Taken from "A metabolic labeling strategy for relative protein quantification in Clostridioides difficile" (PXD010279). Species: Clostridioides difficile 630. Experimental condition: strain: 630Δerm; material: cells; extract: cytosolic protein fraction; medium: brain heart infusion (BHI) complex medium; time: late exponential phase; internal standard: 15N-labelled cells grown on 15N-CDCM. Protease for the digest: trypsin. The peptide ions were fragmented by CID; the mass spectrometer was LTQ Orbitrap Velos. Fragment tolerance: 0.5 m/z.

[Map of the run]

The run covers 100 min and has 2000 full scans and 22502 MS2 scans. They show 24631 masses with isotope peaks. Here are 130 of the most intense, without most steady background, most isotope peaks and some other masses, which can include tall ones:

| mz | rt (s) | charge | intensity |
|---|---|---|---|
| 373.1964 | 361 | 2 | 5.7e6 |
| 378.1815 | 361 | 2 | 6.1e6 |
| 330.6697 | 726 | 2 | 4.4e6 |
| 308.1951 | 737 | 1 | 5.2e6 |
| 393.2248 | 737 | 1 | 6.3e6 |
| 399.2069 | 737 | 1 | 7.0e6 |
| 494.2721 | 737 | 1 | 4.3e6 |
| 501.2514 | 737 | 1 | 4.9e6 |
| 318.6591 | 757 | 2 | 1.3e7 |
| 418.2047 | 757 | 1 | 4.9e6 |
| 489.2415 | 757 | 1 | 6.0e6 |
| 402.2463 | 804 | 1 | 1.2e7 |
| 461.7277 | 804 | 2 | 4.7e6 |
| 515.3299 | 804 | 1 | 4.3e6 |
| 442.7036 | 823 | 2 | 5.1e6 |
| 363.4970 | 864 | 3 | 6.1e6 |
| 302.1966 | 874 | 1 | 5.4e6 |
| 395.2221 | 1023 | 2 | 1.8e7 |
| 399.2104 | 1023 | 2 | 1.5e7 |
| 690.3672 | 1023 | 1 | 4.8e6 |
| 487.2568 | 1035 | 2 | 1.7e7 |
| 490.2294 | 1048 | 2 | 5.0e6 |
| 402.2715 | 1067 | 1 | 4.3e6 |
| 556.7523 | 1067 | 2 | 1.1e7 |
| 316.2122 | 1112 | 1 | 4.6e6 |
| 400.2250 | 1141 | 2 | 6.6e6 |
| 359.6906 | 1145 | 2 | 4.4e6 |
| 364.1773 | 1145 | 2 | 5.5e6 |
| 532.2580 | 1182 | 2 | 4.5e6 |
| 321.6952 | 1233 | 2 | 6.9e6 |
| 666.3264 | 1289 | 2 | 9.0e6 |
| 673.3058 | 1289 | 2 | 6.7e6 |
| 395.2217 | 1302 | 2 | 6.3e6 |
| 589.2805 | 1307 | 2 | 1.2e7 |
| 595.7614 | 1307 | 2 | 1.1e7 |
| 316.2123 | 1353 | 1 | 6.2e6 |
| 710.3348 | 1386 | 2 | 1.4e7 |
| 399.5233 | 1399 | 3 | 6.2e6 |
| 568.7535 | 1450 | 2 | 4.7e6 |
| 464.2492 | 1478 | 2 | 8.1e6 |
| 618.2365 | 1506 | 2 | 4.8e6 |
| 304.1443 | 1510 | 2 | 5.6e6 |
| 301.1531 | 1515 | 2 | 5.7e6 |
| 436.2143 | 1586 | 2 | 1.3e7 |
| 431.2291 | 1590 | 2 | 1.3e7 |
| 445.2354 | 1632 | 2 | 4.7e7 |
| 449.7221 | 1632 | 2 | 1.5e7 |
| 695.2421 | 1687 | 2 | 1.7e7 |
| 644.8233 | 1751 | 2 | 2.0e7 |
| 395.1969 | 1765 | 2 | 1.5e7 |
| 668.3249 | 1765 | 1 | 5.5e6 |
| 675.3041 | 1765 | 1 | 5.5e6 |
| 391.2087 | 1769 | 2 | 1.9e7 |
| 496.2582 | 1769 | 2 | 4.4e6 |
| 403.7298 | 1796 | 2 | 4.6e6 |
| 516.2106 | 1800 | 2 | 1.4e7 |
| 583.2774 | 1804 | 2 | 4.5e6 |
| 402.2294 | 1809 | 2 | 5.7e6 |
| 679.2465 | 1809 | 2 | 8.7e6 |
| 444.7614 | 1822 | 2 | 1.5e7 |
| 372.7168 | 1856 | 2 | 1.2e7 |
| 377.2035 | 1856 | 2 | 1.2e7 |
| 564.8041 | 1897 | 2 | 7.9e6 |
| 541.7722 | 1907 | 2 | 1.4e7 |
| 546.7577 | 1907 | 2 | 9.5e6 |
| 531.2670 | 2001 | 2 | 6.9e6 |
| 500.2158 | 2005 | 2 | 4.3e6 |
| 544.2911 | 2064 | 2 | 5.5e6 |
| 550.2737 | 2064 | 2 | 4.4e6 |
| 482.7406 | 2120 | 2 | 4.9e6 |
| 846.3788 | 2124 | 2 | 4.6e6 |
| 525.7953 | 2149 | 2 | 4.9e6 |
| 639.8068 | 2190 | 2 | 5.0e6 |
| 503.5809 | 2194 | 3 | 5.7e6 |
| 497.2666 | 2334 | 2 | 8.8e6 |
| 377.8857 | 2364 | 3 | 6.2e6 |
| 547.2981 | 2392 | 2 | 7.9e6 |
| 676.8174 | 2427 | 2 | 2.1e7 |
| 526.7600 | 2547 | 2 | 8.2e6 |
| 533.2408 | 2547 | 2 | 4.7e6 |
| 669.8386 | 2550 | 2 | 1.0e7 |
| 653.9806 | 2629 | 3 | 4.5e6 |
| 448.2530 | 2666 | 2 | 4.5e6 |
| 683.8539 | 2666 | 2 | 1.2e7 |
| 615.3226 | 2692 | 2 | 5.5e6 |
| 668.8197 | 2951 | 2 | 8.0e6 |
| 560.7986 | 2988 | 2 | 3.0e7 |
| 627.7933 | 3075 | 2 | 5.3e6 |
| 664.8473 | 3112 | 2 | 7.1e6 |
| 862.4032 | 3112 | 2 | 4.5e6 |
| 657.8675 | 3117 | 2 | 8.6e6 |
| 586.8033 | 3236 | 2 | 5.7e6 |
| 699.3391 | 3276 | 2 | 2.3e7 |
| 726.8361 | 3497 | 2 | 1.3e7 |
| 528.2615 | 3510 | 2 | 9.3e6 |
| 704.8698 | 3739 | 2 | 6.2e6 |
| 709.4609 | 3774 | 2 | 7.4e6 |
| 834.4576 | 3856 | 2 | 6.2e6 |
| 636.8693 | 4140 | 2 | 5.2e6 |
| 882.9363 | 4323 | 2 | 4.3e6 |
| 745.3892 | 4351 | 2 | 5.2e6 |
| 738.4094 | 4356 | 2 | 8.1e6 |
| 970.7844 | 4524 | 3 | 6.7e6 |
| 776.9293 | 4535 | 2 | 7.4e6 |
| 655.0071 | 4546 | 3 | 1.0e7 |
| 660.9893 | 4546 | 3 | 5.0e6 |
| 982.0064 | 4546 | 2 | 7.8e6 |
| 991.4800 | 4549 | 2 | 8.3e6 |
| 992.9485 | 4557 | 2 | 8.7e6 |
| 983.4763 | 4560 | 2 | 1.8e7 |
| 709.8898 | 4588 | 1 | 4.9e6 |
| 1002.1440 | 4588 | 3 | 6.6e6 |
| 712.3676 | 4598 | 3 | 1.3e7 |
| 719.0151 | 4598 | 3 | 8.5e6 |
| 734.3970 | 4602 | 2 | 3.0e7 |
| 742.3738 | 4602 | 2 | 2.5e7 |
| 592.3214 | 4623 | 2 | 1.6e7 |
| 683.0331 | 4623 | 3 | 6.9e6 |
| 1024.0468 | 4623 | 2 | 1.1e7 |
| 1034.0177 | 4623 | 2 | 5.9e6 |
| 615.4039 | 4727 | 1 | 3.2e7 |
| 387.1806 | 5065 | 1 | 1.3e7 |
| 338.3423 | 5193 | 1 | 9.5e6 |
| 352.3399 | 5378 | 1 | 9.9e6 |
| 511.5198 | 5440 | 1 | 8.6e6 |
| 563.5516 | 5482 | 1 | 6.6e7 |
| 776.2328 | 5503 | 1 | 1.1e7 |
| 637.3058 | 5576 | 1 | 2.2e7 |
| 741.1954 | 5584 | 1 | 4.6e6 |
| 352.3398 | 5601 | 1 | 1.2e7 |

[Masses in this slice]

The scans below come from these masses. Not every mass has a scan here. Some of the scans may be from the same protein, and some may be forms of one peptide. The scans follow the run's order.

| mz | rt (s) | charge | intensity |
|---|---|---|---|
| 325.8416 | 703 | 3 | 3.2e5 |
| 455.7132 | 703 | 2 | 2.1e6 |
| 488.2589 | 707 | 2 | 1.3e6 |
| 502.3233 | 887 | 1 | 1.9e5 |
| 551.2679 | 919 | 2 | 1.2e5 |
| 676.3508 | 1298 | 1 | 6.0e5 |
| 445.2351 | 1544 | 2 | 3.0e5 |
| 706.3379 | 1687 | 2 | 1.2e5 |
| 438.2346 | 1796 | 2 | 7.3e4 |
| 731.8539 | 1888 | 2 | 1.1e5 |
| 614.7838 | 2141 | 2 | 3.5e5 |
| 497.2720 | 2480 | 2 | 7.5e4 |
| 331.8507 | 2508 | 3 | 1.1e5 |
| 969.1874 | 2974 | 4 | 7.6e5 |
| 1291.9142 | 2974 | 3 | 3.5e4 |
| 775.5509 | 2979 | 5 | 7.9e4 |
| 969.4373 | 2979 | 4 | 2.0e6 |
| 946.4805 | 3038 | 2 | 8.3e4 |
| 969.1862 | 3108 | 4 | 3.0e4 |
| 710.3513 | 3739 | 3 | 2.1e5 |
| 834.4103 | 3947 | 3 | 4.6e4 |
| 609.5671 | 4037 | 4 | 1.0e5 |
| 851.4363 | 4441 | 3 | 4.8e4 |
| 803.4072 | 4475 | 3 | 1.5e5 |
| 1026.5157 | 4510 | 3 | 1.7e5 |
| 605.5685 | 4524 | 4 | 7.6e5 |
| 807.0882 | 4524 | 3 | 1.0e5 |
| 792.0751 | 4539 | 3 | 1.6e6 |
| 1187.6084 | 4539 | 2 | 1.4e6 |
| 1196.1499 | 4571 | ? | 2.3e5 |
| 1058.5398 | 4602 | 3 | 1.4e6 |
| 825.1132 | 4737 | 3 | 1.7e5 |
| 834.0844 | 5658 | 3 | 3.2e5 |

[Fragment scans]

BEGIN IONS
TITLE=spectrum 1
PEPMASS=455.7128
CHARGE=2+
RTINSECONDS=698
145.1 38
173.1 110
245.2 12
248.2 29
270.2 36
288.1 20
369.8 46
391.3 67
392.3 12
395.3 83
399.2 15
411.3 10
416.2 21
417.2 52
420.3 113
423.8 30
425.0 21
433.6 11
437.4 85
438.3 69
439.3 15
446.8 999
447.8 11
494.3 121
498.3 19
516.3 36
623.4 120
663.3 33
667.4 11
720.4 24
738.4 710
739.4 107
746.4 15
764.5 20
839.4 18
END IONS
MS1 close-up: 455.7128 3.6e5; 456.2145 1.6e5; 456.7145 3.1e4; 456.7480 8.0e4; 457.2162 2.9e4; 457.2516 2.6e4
Candidate sequences:
#1 ATDEVM[Oxidation]TK (99%)
From: Chaperone protein DnaK (dnaK, Q182E8)
Labelled peaks: [(446.8, "parent-H2O^2"), (738.4, "y6"), (494.3, "y4"), (623.4, "y5"), (420.3, "y7^2"), (173.1, "b2"), (739.4, "y6 iso1"), (395.3, "y3"), (417.2, "b4"), (369.8, "y6^2"), (145.1, "a2"), (516.3, "b5"), (270.2, "b3-H2O"), (663.3, "b6"), (248.2, "y2"), (720.4, "y6-H2O"), (764.5, "b7"), (399.2, "b4-H2O"), (746.4, "b7-H2O")]

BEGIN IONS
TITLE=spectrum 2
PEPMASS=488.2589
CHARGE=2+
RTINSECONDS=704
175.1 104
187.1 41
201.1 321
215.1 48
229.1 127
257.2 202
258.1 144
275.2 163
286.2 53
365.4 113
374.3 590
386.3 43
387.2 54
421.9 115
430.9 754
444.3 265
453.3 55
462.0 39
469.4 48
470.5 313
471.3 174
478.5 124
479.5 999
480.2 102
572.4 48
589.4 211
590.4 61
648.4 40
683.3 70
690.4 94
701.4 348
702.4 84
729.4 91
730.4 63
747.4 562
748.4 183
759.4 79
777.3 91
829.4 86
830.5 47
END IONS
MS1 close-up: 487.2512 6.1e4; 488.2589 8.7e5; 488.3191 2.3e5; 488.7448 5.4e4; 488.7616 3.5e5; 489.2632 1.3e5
Candidate sequences:
#1 DLGTGKEQK (99%)
From: Chaperone protein DnaK (dnaK, Q182E8)
Labelled peaks: [(479.5, "parent-H2O^2"), (430.9, "y8^2"), (374.3, "y7^2"), (747.4, "y7"), (701.4, "b7"), (201.1, "a2"), (444.3, "b5"), (589.4, "y5"), (257.2, "y2-H2O"), (748.4, "y7 iso1"), (275.2, "y2"), (229.1, "b2"), (421.9, "y8-H2O^2"), (365.4, "y7-H2O^2"), (690.4, "y6"), (729.4, "y7-H2O"), (829.4, "b8"), (702.4, "b7 iso1"), (683.3, "b7-H2O"), (590.4, "y5 iso1"), (286.2, "b3"), (830.5, "b8 iso1"), (386.3, "y3-H2O")]

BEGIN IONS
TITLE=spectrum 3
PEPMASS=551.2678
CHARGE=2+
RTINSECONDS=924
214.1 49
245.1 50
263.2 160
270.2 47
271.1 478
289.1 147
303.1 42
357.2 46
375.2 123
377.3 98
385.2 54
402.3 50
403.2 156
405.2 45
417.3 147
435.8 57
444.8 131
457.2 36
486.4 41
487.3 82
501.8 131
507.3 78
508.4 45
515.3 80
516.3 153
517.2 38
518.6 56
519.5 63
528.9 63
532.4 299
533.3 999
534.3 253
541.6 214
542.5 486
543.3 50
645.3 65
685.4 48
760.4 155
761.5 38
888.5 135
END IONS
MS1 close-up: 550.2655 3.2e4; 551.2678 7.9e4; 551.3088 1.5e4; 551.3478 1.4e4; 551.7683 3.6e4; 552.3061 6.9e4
Candidate sequences:
#1 VNQDEVNQR (99%)
From: Flagellar hook-associated protein 1 (flgK, Q18CW5)
Labelled peaks: [(542.5, "parent-H2O^2"), (760.4, "y6"), (516.3, "y4"), (417.3, "y3"), (888.5, "y7"), (501.8, "y8^2"), (444.8, "y7^2"), (645.3, "y5"), (214.1, "b2"), (685.4, "b6"), (303.1, "y2"), (761.5, "y6 iso1"), (517.2, "y4 iso1"), (457.2, "b4")]

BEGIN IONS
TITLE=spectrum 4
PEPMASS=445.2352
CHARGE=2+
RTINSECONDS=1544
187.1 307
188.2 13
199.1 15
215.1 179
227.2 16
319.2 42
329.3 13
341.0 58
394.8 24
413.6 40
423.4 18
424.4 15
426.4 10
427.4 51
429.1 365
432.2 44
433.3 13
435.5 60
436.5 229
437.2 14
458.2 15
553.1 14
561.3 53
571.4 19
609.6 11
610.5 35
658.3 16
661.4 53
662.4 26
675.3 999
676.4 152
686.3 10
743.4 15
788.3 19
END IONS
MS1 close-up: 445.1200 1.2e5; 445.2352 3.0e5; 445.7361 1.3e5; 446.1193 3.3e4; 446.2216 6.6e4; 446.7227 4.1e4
Candidate sequences:
#1 TLNELGDK (99%)
From: Chaperone protein DnaK (dnaK, Q182E8)
Labelled peaks: [(675.3, "y6"), (187.1, "a2"), (436.5, "parent-H2O^2"), (215.1, "b2"), (676.4, "y6 iso1"), (561.3, "y5"), (432.2, "y4"), (319.2, "y3"), (394.8, "y7^2"), (743.4, "b7"), (458.2, "b4"), (433.3, "y4 iso1")]

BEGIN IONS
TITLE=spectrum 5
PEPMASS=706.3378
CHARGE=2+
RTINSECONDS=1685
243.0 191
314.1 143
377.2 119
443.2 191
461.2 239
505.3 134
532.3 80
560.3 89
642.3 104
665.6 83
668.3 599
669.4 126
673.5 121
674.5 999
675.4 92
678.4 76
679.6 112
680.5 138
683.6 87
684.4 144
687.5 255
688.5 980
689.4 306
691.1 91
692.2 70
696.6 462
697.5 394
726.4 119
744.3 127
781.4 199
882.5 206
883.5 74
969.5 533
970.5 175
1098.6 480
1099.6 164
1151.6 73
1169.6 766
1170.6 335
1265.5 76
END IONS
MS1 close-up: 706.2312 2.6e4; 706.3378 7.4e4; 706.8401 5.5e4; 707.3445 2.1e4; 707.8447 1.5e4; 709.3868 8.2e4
Candidate sequences:
#1 NQAESTIYQTEK (99%)
From: Chaperone protein DnaK (dnaK, Q182E8)
Labelled peaks: [(1169.6, "y10"), (668.3, "y5"), (969.5, "y8"), (1098.6, "y9"), (1170.6, "y10 iso1"), (882.5, "y7"), (781.4, "y6"), (243.0, "b2"), (443.2, "b4"), (970.5, "y8 iso1"), (1099.6, "y9 iso1"), (314.1, "b3"), (505.3, "y4"), (744.3, "b7"), (669.4, "y5 iso1"), (726.4, "b7-H2O"), (377.2, "y3"), (1265.5, "b11"), (883.5, "y7 iso1"), (1151.6, "y10-H2O")]

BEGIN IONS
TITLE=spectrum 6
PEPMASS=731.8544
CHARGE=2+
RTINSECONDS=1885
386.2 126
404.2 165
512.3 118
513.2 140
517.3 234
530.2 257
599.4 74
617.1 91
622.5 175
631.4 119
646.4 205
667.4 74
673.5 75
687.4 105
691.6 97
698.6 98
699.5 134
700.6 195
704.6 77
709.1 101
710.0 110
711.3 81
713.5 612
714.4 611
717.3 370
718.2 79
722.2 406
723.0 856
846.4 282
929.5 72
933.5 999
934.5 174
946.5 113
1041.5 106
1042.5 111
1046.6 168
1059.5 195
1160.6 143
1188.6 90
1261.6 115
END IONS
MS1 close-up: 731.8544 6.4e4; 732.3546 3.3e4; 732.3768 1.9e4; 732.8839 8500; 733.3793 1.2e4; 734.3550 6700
Candidate sequences:
#1 SNTNLSEAEIEQK (99%)
From: Chaperone protein DnaK (dnaK, Q182E8)
Labelled peaks: [(933.5, "y8"), (723.0, "parent-H2O^2"), (717.3, "y6"), (846.4, "y7"), (530.2, "b5"), (517.3, "y4"), (646.4, "y5"), (1059.5, "b10"), (622.5, "y11-H2O^2"), (934.5, "y8 iso1"), (1046.6, "y9"), (404.2, "y3"), (1160.6, "y10"), (513.2, "b5-NH3"), (386.2, "y3-H2O"), (631.4, "y11^2"), (512.3, "b5-H2O"), (1261.6, "y11"), (946.5, "b9"), (1042.5, "b10-NH3"), (1041.5, "b10-H2O"), (1188.6, "b11"), (718.2, "y6 iso1"), (599.4, "b6-H2O"), (929.5, "b9-NH3")]

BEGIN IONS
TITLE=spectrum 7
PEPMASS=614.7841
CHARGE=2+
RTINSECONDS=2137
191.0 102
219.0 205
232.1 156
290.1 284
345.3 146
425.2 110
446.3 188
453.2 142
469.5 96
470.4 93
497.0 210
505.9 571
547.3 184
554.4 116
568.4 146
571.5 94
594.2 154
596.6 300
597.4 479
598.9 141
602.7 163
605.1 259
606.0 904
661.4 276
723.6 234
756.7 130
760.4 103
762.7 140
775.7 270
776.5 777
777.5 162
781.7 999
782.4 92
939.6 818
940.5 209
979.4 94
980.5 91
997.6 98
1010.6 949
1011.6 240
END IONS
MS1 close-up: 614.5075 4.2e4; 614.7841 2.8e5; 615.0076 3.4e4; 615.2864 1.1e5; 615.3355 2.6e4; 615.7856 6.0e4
Candidate sequences:
#1 SMAYDNTTLGR (99%)
From: Chaperone protein DnaK (dnaK, Q182E8)
Labelled peaks: [(1010.6, "y9"), (606.0, "parent-H2O^2"), (939.6, "y8"), (776.5, "y7"), (505.9, "y9^2"), (290.1, "b3"), (661.4, "y6"), (1011.6, "y9 iso1"), (940.5, "y8 iso1"), (219.0, "b2"), (446.3, "y4"), (547.3, "y5"), (777.5, "y7 iso1"), (232.1, "y2"), (345.3, "y3"), (568.4, "b5"), (453.2, "b4"), (425.2, "a4"), (191.0, "a2"), (997.6, "b9"), (571.5, "y10^2"), (979.4, "b9-H2O")]

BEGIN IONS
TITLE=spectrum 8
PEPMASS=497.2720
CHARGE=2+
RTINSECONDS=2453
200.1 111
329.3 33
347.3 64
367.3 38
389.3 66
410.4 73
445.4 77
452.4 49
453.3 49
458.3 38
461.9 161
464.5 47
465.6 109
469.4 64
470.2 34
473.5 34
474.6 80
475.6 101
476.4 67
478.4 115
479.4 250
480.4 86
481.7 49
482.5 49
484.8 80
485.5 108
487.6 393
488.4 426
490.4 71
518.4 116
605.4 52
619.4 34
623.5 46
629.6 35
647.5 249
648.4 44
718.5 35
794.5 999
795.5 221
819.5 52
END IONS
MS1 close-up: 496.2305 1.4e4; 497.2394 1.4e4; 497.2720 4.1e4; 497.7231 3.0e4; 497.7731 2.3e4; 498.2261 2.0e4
Candidate sequences:
#1 AKFEELTR (99%)
From: Chaperone protein DnaK (dnaK, Q182E8)
Labelled peaks: [(794.5, "y6"), (488.4, "parent-H2O^2"), (647.5, "y5"), (795.5, "y6 iso1"), (461.9, "y7^2"), (518.4, "y4"), (200.1, "b2"), (389.3, "y3"), (347.3, "b3"), (819.5, "b7"), (605.4, "b5"), (648.4, "y5 iso1"), (458.3, "b4-H2O"), (718.5, "b6"), (329.3, "b3-H2O")]

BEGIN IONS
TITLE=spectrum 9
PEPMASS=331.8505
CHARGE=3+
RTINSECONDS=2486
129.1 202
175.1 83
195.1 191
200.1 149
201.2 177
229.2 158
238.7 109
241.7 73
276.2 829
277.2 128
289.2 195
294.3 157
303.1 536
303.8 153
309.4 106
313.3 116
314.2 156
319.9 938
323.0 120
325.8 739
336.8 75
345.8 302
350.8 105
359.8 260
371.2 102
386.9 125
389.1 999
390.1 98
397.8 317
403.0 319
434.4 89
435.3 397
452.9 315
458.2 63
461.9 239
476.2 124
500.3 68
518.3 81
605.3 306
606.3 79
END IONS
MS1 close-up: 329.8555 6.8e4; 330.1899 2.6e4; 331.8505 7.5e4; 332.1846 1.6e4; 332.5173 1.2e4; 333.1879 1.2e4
Same neutral mass as scan 8, in a different charge state. Recurring here: scan 8's b2, b5, y4 and y7^2.
Candidate sequences:
#1 AKFEELTR (99%)
From: Chaperone protein DnaK (dnaK, Q182E8)
Labelled peaks: [(276.2, "y2"), (325.8, "parent-H2O^3"), (303.1, "b5^2"), (397.8, "y6^2"), (605.3, "b5"), (359.8, "b6^2"), (461.9, "y7^2"), (195.1, "y3^2"), (294.3, "b5-H2O^2"), (200.1, "b2"), (476.2, "b4"), (238.7, "b4^2"), (350.8, "b6-H2O^2"), (175.1, "y1"), (518.3, "y4"), (606.3, "b5 iso1"), (500.3, "y4-H2O"), (458.2, "b4-H2O")]

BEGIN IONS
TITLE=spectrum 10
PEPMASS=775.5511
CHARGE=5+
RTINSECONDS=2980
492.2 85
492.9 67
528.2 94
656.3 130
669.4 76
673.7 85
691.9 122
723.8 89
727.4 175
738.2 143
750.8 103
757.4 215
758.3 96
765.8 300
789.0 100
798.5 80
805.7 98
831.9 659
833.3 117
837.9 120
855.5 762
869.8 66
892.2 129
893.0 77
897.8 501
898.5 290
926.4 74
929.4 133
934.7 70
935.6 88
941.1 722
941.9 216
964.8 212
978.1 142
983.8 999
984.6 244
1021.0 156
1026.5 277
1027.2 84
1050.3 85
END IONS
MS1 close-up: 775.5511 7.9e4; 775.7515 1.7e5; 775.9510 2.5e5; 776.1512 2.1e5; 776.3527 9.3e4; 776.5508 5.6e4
Candidate sequences:
#1 AAQEQQAAQGAEQAQDNGPKDDNVVDADFKEVDEDK (90%)
From: Chaperone protein DnaK (dnaK, Q182E8)
Labelled peaks: [(983.8, "y27^3"), (941.1, "y25^3"), (897.8, "y24^3"), (1026.5, "a11 or y28^3"), (727.4, "b7"), (656.3, "b6"), (789.0, "y21^3"), (528.2, "b5"), (798.5, "b8"), (926.4, "b9")]

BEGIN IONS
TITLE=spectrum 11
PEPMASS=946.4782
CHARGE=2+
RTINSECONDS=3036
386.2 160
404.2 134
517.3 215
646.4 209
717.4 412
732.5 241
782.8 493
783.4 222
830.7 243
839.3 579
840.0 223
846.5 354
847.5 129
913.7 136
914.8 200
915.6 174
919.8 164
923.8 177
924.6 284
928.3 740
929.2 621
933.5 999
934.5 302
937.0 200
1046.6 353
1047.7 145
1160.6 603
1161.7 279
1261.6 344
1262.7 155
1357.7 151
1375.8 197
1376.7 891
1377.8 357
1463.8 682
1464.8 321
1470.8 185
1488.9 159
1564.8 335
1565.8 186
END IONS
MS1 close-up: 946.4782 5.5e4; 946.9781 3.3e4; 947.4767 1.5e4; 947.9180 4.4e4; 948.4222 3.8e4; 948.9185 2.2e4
Compared with scan 6, this peptide measures about 429.25 Da heavier. Recurring here: that scan's y3, y4, y5, y6, y8, y9, y10 and y11. Shifted by that mass: that scan's b9 to 1375.8 (b13 here), b10 to 1488.9 (b14 here).
Candidate sequences:
#1 ITITSN[Deamidated]TNLSEAEIEQK (70%)
#2 ITITSNTN[Deamidated]LSEAEIEQK (25%)
From: Chaperone protein DnaK (dnaK, Q182E8)
Labelled peaks (first sequence): [(933.5, "y8"), (1376.7, "y12"), (1463.8, "y13"), (1160.6, "y10"), (839.3, "y15^2"), (782.8, "y14^2"), (717.4, "y6"), (1377.8, "y12 iso1"), (846.5, "y7 or b8"), (1046.6, "y9"), (1261.6, "y11"), (1564.8, "y14"), (1464.8, "y13 iso1"), (934.5, "y8 iso1"), (1161.7, "y10 iso1"), (830.7, "y15-H2O^2"), (732.5, "b7"), (517.3, "y4"), (646.4, "y5"), (1375.8, "b13"), (1565.8, "y14 iso1"), (1470.8, "b14-H2O"), (386.2, "y3-H2O"), (1488.9, "b14"), (1262.7, "y11 iso1"), (1357.7, "b13-H2O"), (1047.7, "y9 iso1"), (404.2, "y3")]

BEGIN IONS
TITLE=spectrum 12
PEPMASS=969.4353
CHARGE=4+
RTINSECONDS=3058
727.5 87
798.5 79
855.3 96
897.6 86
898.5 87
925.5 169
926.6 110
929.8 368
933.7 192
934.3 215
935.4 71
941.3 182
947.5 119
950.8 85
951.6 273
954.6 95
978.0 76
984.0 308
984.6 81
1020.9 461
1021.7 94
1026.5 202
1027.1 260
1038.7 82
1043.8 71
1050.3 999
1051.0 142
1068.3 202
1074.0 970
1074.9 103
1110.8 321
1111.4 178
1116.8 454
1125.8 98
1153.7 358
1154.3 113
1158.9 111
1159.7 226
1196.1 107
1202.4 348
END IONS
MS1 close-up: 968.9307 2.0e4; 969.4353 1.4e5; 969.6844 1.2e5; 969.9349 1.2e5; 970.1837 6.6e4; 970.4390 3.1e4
Candidate sequences:
#1 AAQEQQAAQGAEQAQDN[Deamidated]GPKDDNVVDADFKEVDEDK (35%)
#2 AAQEQQAAQGAEQAQDNGPKDDN[Deamidated]VVDADFKEVDEDK (10%)
#3 AAQEQQAAQGAEQAQDNGPKDDNVVDADFKEVDEDK with an M+1 precursor (10%)
#4 something unlisted (45%)
From: Chaperone protein DnaK (dnaK, Q182E8), if the peptide is right
Labelled peaks (first sequence): [(1050.3, "y29^3"), (1074.0, "y30^3"), (1202.4, "y33^3"), (984.0, "y27^3"), (1068.3, "y19^2"), (1026.5, "a11 or y28^3"), (941.3, "y25^3"), (1125.8, "y20^2"), (727.5, "b7"), (798.5, "b8"), (978.0, "y27-H2O^3")]

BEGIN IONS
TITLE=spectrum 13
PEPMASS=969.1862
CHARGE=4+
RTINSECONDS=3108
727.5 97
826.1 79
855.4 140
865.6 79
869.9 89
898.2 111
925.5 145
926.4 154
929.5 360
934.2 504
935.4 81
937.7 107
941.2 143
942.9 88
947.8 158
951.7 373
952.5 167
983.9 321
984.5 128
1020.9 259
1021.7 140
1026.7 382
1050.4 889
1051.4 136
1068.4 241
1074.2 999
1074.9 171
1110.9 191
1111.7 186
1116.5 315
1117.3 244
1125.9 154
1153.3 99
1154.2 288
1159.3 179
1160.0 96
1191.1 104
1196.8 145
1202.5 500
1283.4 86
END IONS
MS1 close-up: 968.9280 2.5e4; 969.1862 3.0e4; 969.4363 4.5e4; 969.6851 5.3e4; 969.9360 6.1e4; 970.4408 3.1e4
The same neutral mass as scan 10, at another charge, but 2 min later. Recurring here: scan 10's b7, b9 and y27^3.
Candidate sequences:
#1 AAQEQQAAQGAEQAQDNGPKDDNVVDADFKEVDEDK (90%)
From: Chaperone protein DnaK (dnaK, Q182E8)
Labelled peaks: [(983.9, "y27^3"), (947.8, "b19^2"), (926.4, "b9"), (727.5, "b7")]

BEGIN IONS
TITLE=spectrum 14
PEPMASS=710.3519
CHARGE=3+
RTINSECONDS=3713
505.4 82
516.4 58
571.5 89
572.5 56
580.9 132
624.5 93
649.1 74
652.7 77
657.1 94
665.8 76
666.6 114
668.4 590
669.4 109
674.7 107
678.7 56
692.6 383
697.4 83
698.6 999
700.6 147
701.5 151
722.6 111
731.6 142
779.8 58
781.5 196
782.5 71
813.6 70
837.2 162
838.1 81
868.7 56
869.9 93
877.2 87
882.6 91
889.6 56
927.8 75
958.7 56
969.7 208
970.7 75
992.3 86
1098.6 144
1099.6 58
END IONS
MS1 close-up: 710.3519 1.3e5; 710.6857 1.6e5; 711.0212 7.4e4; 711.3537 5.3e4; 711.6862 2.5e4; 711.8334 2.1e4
Against scan 5, the neutral mass is about 717.37 Da heavier. Shared peaks include scan 5's y4, y5, y6, y7, y8 and y9.
Candidate sequences:
#1 EKIEAFNQAESTIYQTEK (99%)
From: Chaperone protein DnaK (dnaK, Q182E8)
Labelled peaks: [(668.4, "y5"), (969.7, "y8"), (781.5, "y6"), (1098.6, "y9"), (731.6, "b13^2"), (580.9, "b10^2"), (722.6, "b13-H2O^2"), (669.4, "y5 iso1"), (624.5, "b11^2"), (882.6, "y7"), (571.5, "b5"), (877.2, "b15^2"), (697.4, "y12-H2O^2"), (505.4, "y4"), (970.7, "y8 iso1"), (782.5, "y6 iso1"), (516.4, "b9^2"), (779.8, "y13^2"), (1099.6, "y9 iso1")]

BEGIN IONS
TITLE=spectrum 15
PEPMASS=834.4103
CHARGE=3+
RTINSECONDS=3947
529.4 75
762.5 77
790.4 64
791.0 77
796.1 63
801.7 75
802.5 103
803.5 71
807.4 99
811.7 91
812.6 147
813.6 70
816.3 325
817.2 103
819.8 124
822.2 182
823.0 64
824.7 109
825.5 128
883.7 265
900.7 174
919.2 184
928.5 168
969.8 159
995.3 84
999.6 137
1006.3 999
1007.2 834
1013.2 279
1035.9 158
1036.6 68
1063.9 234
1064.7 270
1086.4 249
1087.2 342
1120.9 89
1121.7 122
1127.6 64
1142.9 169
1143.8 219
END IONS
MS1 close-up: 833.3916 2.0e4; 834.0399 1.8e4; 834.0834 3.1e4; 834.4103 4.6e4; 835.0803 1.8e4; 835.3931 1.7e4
Candidate sequences:
#1 SQIFSTAADN[Deamidated]QTAVDIHVLQGER (40%)
#2 SQ[Deamidated]IFSTAADNQTAVDIHVLQGER (35%)
#3 something unlisted (25%)
From: Chaperone protein DnaK (dnaK, Q182E8), if the peptide is right
Labelled peaks (first sequence): [(1087.2, "y20^2"), (1143.8, "y21^2"), (791.0, "y14^2"), (1036.6, "b10")]

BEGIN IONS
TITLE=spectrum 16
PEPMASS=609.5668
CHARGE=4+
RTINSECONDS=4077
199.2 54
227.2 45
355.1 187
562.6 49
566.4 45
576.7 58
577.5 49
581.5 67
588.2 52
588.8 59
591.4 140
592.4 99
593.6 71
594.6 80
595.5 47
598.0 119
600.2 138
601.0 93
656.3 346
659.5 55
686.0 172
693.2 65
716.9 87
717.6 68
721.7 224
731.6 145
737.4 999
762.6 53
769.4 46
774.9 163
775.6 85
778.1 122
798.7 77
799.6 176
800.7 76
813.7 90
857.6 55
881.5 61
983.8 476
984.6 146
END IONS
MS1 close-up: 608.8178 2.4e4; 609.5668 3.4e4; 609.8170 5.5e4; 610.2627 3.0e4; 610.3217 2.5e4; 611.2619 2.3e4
Candidate sequences:
#1 IINEPTAAALAYGM[Oxidation]DKLDQEKK (90%)
From: Chaperone protein DnaK (dnaK, Q182E8)
Labelled peaks: [(737.4, "y20^3"), (983.8, "y18^2"), (656.3, "y18^3"), (721.7, "y12^2"), (686.0, "y11^2"), (774.9, "b15^2 or y21^3"), (778.1, "y13^2"), (813.7, "y14^2"), (716.9, "b14^2"), (881.5, "b9"), (199.2, "a2"), (227.2, "b2")]

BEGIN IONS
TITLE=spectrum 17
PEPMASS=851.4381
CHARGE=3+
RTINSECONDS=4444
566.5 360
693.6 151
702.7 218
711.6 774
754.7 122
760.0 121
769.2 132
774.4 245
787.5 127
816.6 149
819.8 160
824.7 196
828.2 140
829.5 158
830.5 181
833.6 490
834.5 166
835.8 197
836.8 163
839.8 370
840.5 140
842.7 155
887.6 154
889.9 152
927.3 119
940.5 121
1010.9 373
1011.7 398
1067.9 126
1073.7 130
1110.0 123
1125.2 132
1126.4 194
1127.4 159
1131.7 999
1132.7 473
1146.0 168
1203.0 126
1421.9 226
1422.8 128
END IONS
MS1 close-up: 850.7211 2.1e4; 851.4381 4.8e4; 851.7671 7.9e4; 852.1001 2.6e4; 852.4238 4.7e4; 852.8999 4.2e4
Candidate sequences:
#1 KELSSTM[Oxidation]SSNINLPFITATAEGPK (90%)
From: Chaperone protein DnaK (dnaK, Q182E8)
Labelled peaks: [(1131.7, "y11"), (711.6, "b13^2"), (833.6, "b15^2"), (1132.7, "y11 iso1"), (566.5, "y11^2"), (774.4, "y8"), (1421.9, "b13"), (702.7, "b13-H2O^2"), (824.7, "b15-H2O^2"), (1126.4, "b21^2"), (887.6, "y9"), (889.9, "b16^2"), (828.2, "y16-H2O^2"), (1422.8, "b13 iso1"), (760.0, "b14^2"), (940.5, "b17^2")]

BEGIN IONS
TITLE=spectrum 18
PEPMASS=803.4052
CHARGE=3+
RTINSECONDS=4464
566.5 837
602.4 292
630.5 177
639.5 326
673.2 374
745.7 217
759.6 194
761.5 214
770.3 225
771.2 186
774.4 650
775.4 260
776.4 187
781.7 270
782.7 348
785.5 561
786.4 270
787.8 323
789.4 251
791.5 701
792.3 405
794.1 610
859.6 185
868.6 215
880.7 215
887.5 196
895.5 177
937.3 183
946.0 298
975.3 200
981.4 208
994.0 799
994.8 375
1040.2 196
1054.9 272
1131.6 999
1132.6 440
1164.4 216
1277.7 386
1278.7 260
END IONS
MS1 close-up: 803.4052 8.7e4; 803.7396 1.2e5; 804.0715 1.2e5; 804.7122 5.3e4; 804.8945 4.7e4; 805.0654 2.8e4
Compared with scan 17, the neutral mass is about 144.10 Da lighter. Shared peaks include scan 17's y8, y9 and y11^2. Shifted by that mass, divided by the ion's charge: scan 17's b13 to 1277.7 (b12 here), b13^2 to 639.5 (b12^2 here), b15^2 to 761.5 (b14^2 here), b17^2 to 868.6 (b16^2 here), b21^2 to 1054.9 (b20^2 here).
Candidate sequences:
#1 ELSSTMSSNINLPFITATAEGPK (90%)
From: Chaperone protein DnaK (dnaK, Q182E8)
Labelled peaks: [(1131.6, "y11 or b22^2"), (566.5, "y11^2"), (774.4, "y8"), (1277.7, "b12"), (673.2, "y7"), (639.5, "b12^2"), (946.0, "y18^2"), (602.4, "y6"), (1054.9, "b20^2"), (1278.7, "b12 iso1"), (775.4, "y8 iso1"), (1164.4, "b11"), (868.6, "b16^2"), (880.7, "y17^2"), (761.5, "b14^2"), (887.5, "y9"), (1040.2, "y20^2"), (859.6, "b16-H2O^2"), (937.3, "b9"), (630.5, "b12-H2O^2")]

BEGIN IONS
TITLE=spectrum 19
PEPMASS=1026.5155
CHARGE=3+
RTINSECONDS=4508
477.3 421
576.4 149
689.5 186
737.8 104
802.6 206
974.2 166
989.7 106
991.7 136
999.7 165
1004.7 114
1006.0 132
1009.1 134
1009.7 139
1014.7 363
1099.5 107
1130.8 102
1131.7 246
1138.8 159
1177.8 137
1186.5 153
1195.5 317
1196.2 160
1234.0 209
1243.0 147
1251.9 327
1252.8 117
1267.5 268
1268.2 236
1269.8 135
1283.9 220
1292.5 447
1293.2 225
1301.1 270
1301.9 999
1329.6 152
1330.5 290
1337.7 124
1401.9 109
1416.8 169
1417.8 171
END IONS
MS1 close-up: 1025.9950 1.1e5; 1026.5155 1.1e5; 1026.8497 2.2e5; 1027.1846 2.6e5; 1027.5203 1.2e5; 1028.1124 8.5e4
Candidate sequences:
#1 TM[Oxidation]EPTKTALQDAGLSTGDIDDVLLVGGSTR (90%)
From: Chaperone protein DnaK (dnaK, Q182E8)
Labelled peaks: [(1292.5, "b25-H2O^2"), (477.3, "y5"), (1251.9, "y25^2 or b24^2"), (1195.5, "b23^2"), (1301.1, "b25^2"), (1131.7, "y11"), (802.6, "y8"), (689.5, "y7"), (1417.8, "y14 iso1"), (1416.8, "y14"), (974.2, "b19^2"), (999.7, "y10-NH3"), (1138.8, "b22^2"), (1329.6, "b26^2"), (576.4, "y6"), (1243.0, "y25-H2O^2 or b24-H2O^2"), (1401.9, "b28^2"), (1099.5, "b10-H2O"), (989.7, "b9"), (737.8, "b14^2")]

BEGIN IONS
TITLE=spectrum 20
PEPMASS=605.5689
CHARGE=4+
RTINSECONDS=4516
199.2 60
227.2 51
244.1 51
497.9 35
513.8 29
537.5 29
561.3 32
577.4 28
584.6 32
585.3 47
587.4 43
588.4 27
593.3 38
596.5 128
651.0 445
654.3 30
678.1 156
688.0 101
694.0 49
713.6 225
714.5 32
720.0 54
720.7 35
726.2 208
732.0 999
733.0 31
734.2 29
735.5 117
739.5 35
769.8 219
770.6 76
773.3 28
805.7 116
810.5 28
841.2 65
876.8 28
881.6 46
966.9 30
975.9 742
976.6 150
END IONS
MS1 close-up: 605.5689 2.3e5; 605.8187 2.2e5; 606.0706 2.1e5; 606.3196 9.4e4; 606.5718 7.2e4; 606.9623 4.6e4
Against scan 16, the neutral mass is about 15.99 Da lighter. Recurring here: scan 16's b2 and b9. Shifted by that mass, divided by the ion's charge: that scan's y11^2 to 678.1, y12^2 to 713.6, y14^2 to 805.7, y18^2 to 975.9, y18^3 to 651.0.
Candidate sequences:
#1 IINEPTAAALAYGMDKLDQEKK (90%)
From: Chaperone protein DnaK (dnaK, Q182E8)
Labelled peaks: [(732.0, "y20^3"), (975.9, "y18^2"), (651.0, "y18^3"), (713.6, "y12^2"), (769.8, "y21^3 or y13^2"), (726.2, "y20-H2O^3 or y20-NH3^3"), (678.1, "y11^2"), (976.6, "b10-H2O"), (596.5, "y10^2"), (805.7, "y14^2"), (688.0, "y19-H2O^3"), (841.2, "y15^2"), (199.2, "a2"), (227.2, "b2"), (881.6, "b9"), (739.5, "b7"), (876.8, "y16^2"), (810.5, "b8")]

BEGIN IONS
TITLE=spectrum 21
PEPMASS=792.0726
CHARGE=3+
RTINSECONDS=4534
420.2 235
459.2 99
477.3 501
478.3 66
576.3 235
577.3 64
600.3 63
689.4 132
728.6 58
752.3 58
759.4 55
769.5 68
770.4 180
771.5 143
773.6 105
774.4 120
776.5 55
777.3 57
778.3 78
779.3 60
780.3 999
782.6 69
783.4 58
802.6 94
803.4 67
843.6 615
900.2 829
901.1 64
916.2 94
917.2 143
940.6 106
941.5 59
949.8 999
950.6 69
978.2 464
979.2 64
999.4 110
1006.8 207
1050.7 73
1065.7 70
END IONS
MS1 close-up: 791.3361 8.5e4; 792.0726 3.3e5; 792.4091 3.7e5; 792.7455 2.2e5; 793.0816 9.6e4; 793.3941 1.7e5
Compared with scan 19, this peptide measures about 703.33 Da lighter. Shared peaks include scan 19's y5, y6, y7 and y8. Moved by the same mass, divided by the ion's charge: scan 19's b23^2 to 843.6 (b17^2 here), b25^2 to 949.8 (b19^2 here), b26^2 to 978.2 (b20^2 here).
Candidate sequences:
#1 TALQDAGLSTGDIDDVLLVGGSTR (90%)
From: Chaperone protein DnaK (dnaK, Q182E8)
Labelled peaks: [(949.8, "b19^2"), (900.2, "b18^2"), (843.6, "b17^2"), (477.3, "y5"), (978.2, "b20^2"), (576.3, "y6"), (420.2, "y4"), (1006.8, "b21^2"), (770.4, "b8"), (689.4, "y7"), (940.6, "b19-H2O^2 or b10-H2O"), (459.2, "y5-H2O"), (802.6, "y8"), (478.3, "y5 iso1"), (577.3, "y6 iso1"), (600.3, "b6"), (759.4, "y15^2")]

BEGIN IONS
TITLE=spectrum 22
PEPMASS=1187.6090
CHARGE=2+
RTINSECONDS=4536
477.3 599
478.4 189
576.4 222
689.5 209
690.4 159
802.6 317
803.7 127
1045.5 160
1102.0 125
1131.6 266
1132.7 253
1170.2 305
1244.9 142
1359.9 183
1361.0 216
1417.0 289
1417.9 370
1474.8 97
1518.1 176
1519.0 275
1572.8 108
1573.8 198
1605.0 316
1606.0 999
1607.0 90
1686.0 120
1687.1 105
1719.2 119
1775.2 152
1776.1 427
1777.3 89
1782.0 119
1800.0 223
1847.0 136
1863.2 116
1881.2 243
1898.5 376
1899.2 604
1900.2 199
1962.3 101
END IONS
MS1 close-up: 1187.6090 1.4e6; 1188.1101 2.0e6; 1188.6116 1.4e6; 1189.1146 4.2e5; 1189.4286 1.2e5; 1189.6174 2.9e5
Same neutral mass as scan 21, at another charge and at about the same time. Shared peaks include scan 21's y5, y6, y7 and y8.
Candidate sequences:
#1 TALQDAGLSTGDIDDVLLVGGSTR (99%)
From: Chaperone protein DnaK (dnaK, Q182E8)
Labelled peaks: [(477.3, "y5"), (802.6, "y8"), (1605.0, "y16"), (1417.0, "y14"), (1131.6, "y11"), (1881.2, "b19-NH3"), (576.4, "y6"), (689.5, "y7"), (478.4, "y5 iso1"), (1359.9, "y13"), (1518.1, "y15"), (1775.2, "y18"), (1244.9, "y12"), (803.7, "y8 iso1"), (1102.0, "y22^2"), (1686.0, "b17"), (1782.0, "b18-NH3"), (1572.8, "b16"), (1687.1, "b17 iso1")]

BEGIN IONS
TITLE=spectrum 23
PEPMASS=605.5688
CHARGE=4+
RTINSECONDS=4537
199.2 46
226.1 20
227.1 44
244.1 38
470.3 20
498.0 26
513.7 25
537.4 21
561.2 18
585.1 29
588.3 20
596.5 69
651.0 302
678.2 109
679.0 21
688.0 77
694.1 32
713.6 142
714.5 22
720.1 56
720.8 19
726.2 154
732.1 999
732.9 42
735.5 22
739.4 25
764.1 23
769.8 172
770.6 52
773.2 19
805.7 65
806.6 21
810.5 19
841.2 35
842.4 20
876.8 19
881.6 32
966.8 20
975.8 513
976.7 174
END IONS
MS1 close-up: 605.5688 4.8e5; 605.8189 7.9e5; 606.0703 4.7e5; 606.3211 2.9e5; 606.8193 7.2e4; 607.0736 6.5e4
The same precursor as scan 20 and at about the same time. Recurring here: scan 20's y10^2, y11^2, y12^2, y14^2, y15^2, y18^2, y18^3 and y20^3.
Candidate sequences:
#1 IINEPTAAALAYGMDKLDQEKK (90%)
From: Chaperone protein DnaK (dnaK, Q182E8)
Labelled peaks: [(732.1, "y20^3"), (975.8, "y18^2"), (651.0, "y18^3"), (769.8, "y13^2 or y21^3"), (713.6, "y12^2"), (678.2, "y11^2"), (596.5, "y10^2"), (805.7, "y14^2"), (199.2, "a2"), (227.1, "b2"), (841.2, "y15^2"), (881.6, "b9"), (739.4, "b7"), (537.4, "y14^3"), (470.3, "b4"), (810.5, "b8")]

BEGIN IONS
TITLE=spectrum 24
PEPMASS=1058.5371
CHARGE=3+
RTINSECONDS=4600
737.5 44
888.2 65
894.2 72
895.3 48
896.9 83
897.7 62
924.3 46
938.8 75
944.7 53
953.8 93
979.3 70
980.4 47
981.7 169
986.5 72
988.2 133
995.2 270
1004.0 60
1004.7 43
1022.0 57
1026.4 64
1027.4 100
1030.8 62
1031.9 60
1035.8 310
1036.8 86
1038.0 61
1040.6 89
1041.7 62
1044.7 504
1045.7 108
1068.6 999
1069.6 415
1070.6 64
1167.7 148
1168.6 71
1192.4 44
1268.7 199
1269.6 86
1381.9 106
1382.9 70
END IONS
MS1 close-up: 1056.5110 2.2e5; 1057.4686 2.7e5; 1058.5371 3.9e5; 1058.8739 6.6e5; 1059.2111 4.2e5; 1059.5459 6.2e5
Candidate sequences:
#1 LKSDAESYLGQTVTEAVITVPAYFTDAQR (90%)
From: Chaperone protein DnaK (dnaK, Q182E8)
Labelled peaks: [(1068.6, "y9"), (1044.7, "b20-H2O^2"), (1069.6, "y9 iso1"), (995.2, "b19-H2O^2"), (1268.7, "y11"), (1167.7, "y10"), (1381.9, "y12"), (953.8, "b18^2"), (1269.6, "y11 iso1"), (896.9, "b17^2"), (1168.6, "y10 iso1"), (1382.9, "y12 iso1"), (1004.0, "b19^2"), (737.5, "y6")]

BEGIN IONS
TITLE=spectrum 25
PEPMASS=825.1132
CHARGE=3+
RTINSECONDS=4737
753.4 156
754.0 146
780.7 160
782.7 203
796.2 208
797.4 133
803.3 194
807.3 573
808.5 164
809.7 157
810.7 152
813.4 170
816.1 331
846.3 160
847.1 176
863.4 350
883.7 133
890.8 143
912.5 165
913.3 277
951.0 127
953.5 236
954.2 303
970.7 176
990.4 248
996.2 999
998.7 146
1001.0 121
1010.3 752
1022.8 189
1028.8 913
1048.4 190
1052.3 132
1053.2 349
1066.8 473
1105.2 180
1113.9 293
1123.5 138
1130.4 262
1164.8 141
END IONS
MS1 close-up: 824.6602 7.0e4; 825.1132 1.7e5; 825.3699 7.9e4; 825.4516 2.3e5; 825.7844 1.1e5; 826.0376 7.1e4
Candidate sequences:
#1 DLLLLDVTPLSLGIETMGNVMTK (90%)
From: Chaperone protein DnaK (dnaK, Q182E8)
Labelled peaks: [(1010.3, "y19^2 or y9"), (1066.8, "y20^2"), (913.3, "b17^2"), (953.5, "y18^2"), (796.2, "y15^2"), (1048.4, "b20^2"), (998.7, "b19^2"), (1123.5, "y10")]

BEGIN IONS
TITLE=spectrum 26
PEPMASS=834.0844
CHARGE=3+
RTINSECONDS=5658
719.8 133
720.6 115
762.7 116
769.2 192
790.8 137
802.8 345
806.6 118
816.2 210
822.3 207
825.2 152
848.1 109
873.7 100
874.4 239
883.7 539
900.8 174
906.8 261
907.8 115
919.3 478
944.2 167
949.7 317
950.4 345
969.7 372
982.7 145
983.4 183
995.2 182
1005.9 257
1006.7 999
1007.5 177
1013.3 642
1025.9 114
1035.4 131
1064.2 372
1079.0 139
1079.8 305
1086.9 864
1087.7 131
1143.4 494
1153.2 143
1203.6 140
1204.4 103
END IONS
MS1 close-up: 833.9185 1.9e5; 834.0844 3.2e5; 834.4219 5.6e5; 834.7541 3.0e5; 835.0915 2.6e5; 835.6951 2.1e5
Candidate sequences:
#1 SQIFSTAADNQTAVDIHVLQGER (99%)
From: Chaperone protein DnaK (dnaK, Q182E8)
Labelled peaks: [(1006.7, "b19^2"), (1086.9, "y20^2"), (1013.3, "y19^2"), (883.7, "y16^2"), (1143.4, "y21^2"), (919.3, "y17^2"), (969.7, "y18^2"), (950.4, "b18^2"), (900.8, "b17^2"), (790.8, "y14^2"), (1035.4, "b10"), (762.7, "y21^3"), (848.1, "y15^2")]

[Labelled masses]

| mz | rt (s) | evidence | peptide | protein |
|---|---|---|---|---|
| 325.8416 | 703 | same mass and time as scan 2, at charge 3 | DLGTGKEQK | dnaK |
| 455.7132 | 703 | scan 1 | ATDEVM[Oxidation]TK | dnaK |
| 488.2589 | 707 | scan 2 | DLGTGKEQK | dnaK |
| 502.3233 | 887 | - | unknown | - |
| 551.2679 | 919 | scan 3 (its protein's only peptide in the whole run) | VNQDEVNQR | flgK (rests on one peptide) |
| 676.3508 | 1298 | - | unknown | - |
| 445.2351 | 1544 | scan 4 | TLNELGDK | dnaK |
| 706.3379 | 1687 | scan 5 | NQAESTIYQTEK | dnaK |
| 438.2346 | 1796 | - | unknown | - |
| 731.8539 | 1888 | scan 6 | SNTNLSEAEIEQK | dnaK |
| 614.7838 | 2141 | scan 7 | SMAYDNTTLGR | dnaK |
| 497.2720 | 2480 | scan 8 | AKFEELTR | dnaK |
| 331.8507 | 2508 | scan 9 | AKFEELTR | dnaK |
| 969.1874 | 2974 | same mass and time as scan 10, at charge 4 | AAQEQQAAQGAEQAQDNGPKDDNVVDADFKEVDEDK | dnaK |
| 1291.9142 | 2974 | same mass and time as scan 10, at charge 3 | AAQEQQAAQGAEQAQDNGPKDDNVVDADFKEVDEDK | dnaK |
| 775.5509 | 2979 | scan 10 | AAQEQQAAQGAEQAQDNGPKDDNVVDADFKEVDEDK | dnaK |
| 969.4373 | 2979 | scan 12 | AAQEQQAAQGAEQAQDN[Deamidated]GPKDDNVVDADFKEVDEDK (only a guess) | dnaK, if the peptide is right |
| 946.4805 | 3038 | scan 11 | ITITSN[Deamidated]TNLSEAEIEQK (site uncertain) | dnaK |
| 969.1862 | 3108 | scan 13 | AAQEQQAAQGAEQAQDNGPKDDNVVDADFKEVDEDK | dnaK |
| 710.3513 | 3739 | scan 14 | EKIEAFNQAESTIYQTEK | dnaK |
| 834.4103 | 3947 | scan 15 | SQIFSTAADN[Deamidated]QTAVDIHVLQGER (only a guess) | dnaK, if the peptide is right |
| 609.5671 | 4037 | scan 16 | IINEPTAAALAYGM[Oxidation]DKLDQEKK | dnaK |
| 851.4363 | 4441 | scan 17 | KELSSTM[Oxidation]SSNINLPFITATAEGPK | dnaK |
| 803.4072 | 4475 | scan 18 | ELSSTMSSNINLPFITATAEGPK | dnaK |
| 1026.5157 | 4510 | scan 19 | TM[Oxidation]EPTKTALQDAGLSTGDIDDVLLVGGSTR | dnaK |
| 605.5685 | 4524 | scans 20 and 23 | IINEPTAAALAYGMDKLDQEKK | dnaK |
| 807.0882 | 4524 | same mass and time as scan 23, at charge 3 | IINEPTAAALAYGMDKLDQEKK | dnaK |
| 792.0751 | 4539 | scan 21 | TALQDAGLSTGDIDDVLLVGGSTR | dnaK |
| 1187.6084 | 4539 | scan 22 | TALQDAGLSTGDIDDVLLVGGSTR | dnaK |
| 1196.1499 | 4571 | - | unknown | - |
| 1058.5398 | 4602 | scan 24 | LKSDAESYLGQTVTEAVITVPAYFTDAQR | dnaK |
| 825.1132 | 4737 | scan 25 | DLLLLDVTPLSLGIETMGNVMTK | dnaK |
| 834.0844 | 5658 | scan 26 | SQIFSTAADNQTAVDIHVLQGER | dnaK |

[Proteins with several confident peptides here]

- Scans 1, 2, 4, 5, 6, 7, 8, 9, 10, 11, 13, 14, 16, 17, 18, 19, 20, 21, 22, 23, 24, 25 and 26: 18 peptides of Chaperone protein DnaK (dnaK, Q182E8). These scans cover residues 99-127, 144-165, 243-266, 275-282, 288-317, 360-382, 395-428, 462-487, 503-528, 561-568 and 580-615 of its 615 residues. Scans 12 and 15 may belong here too.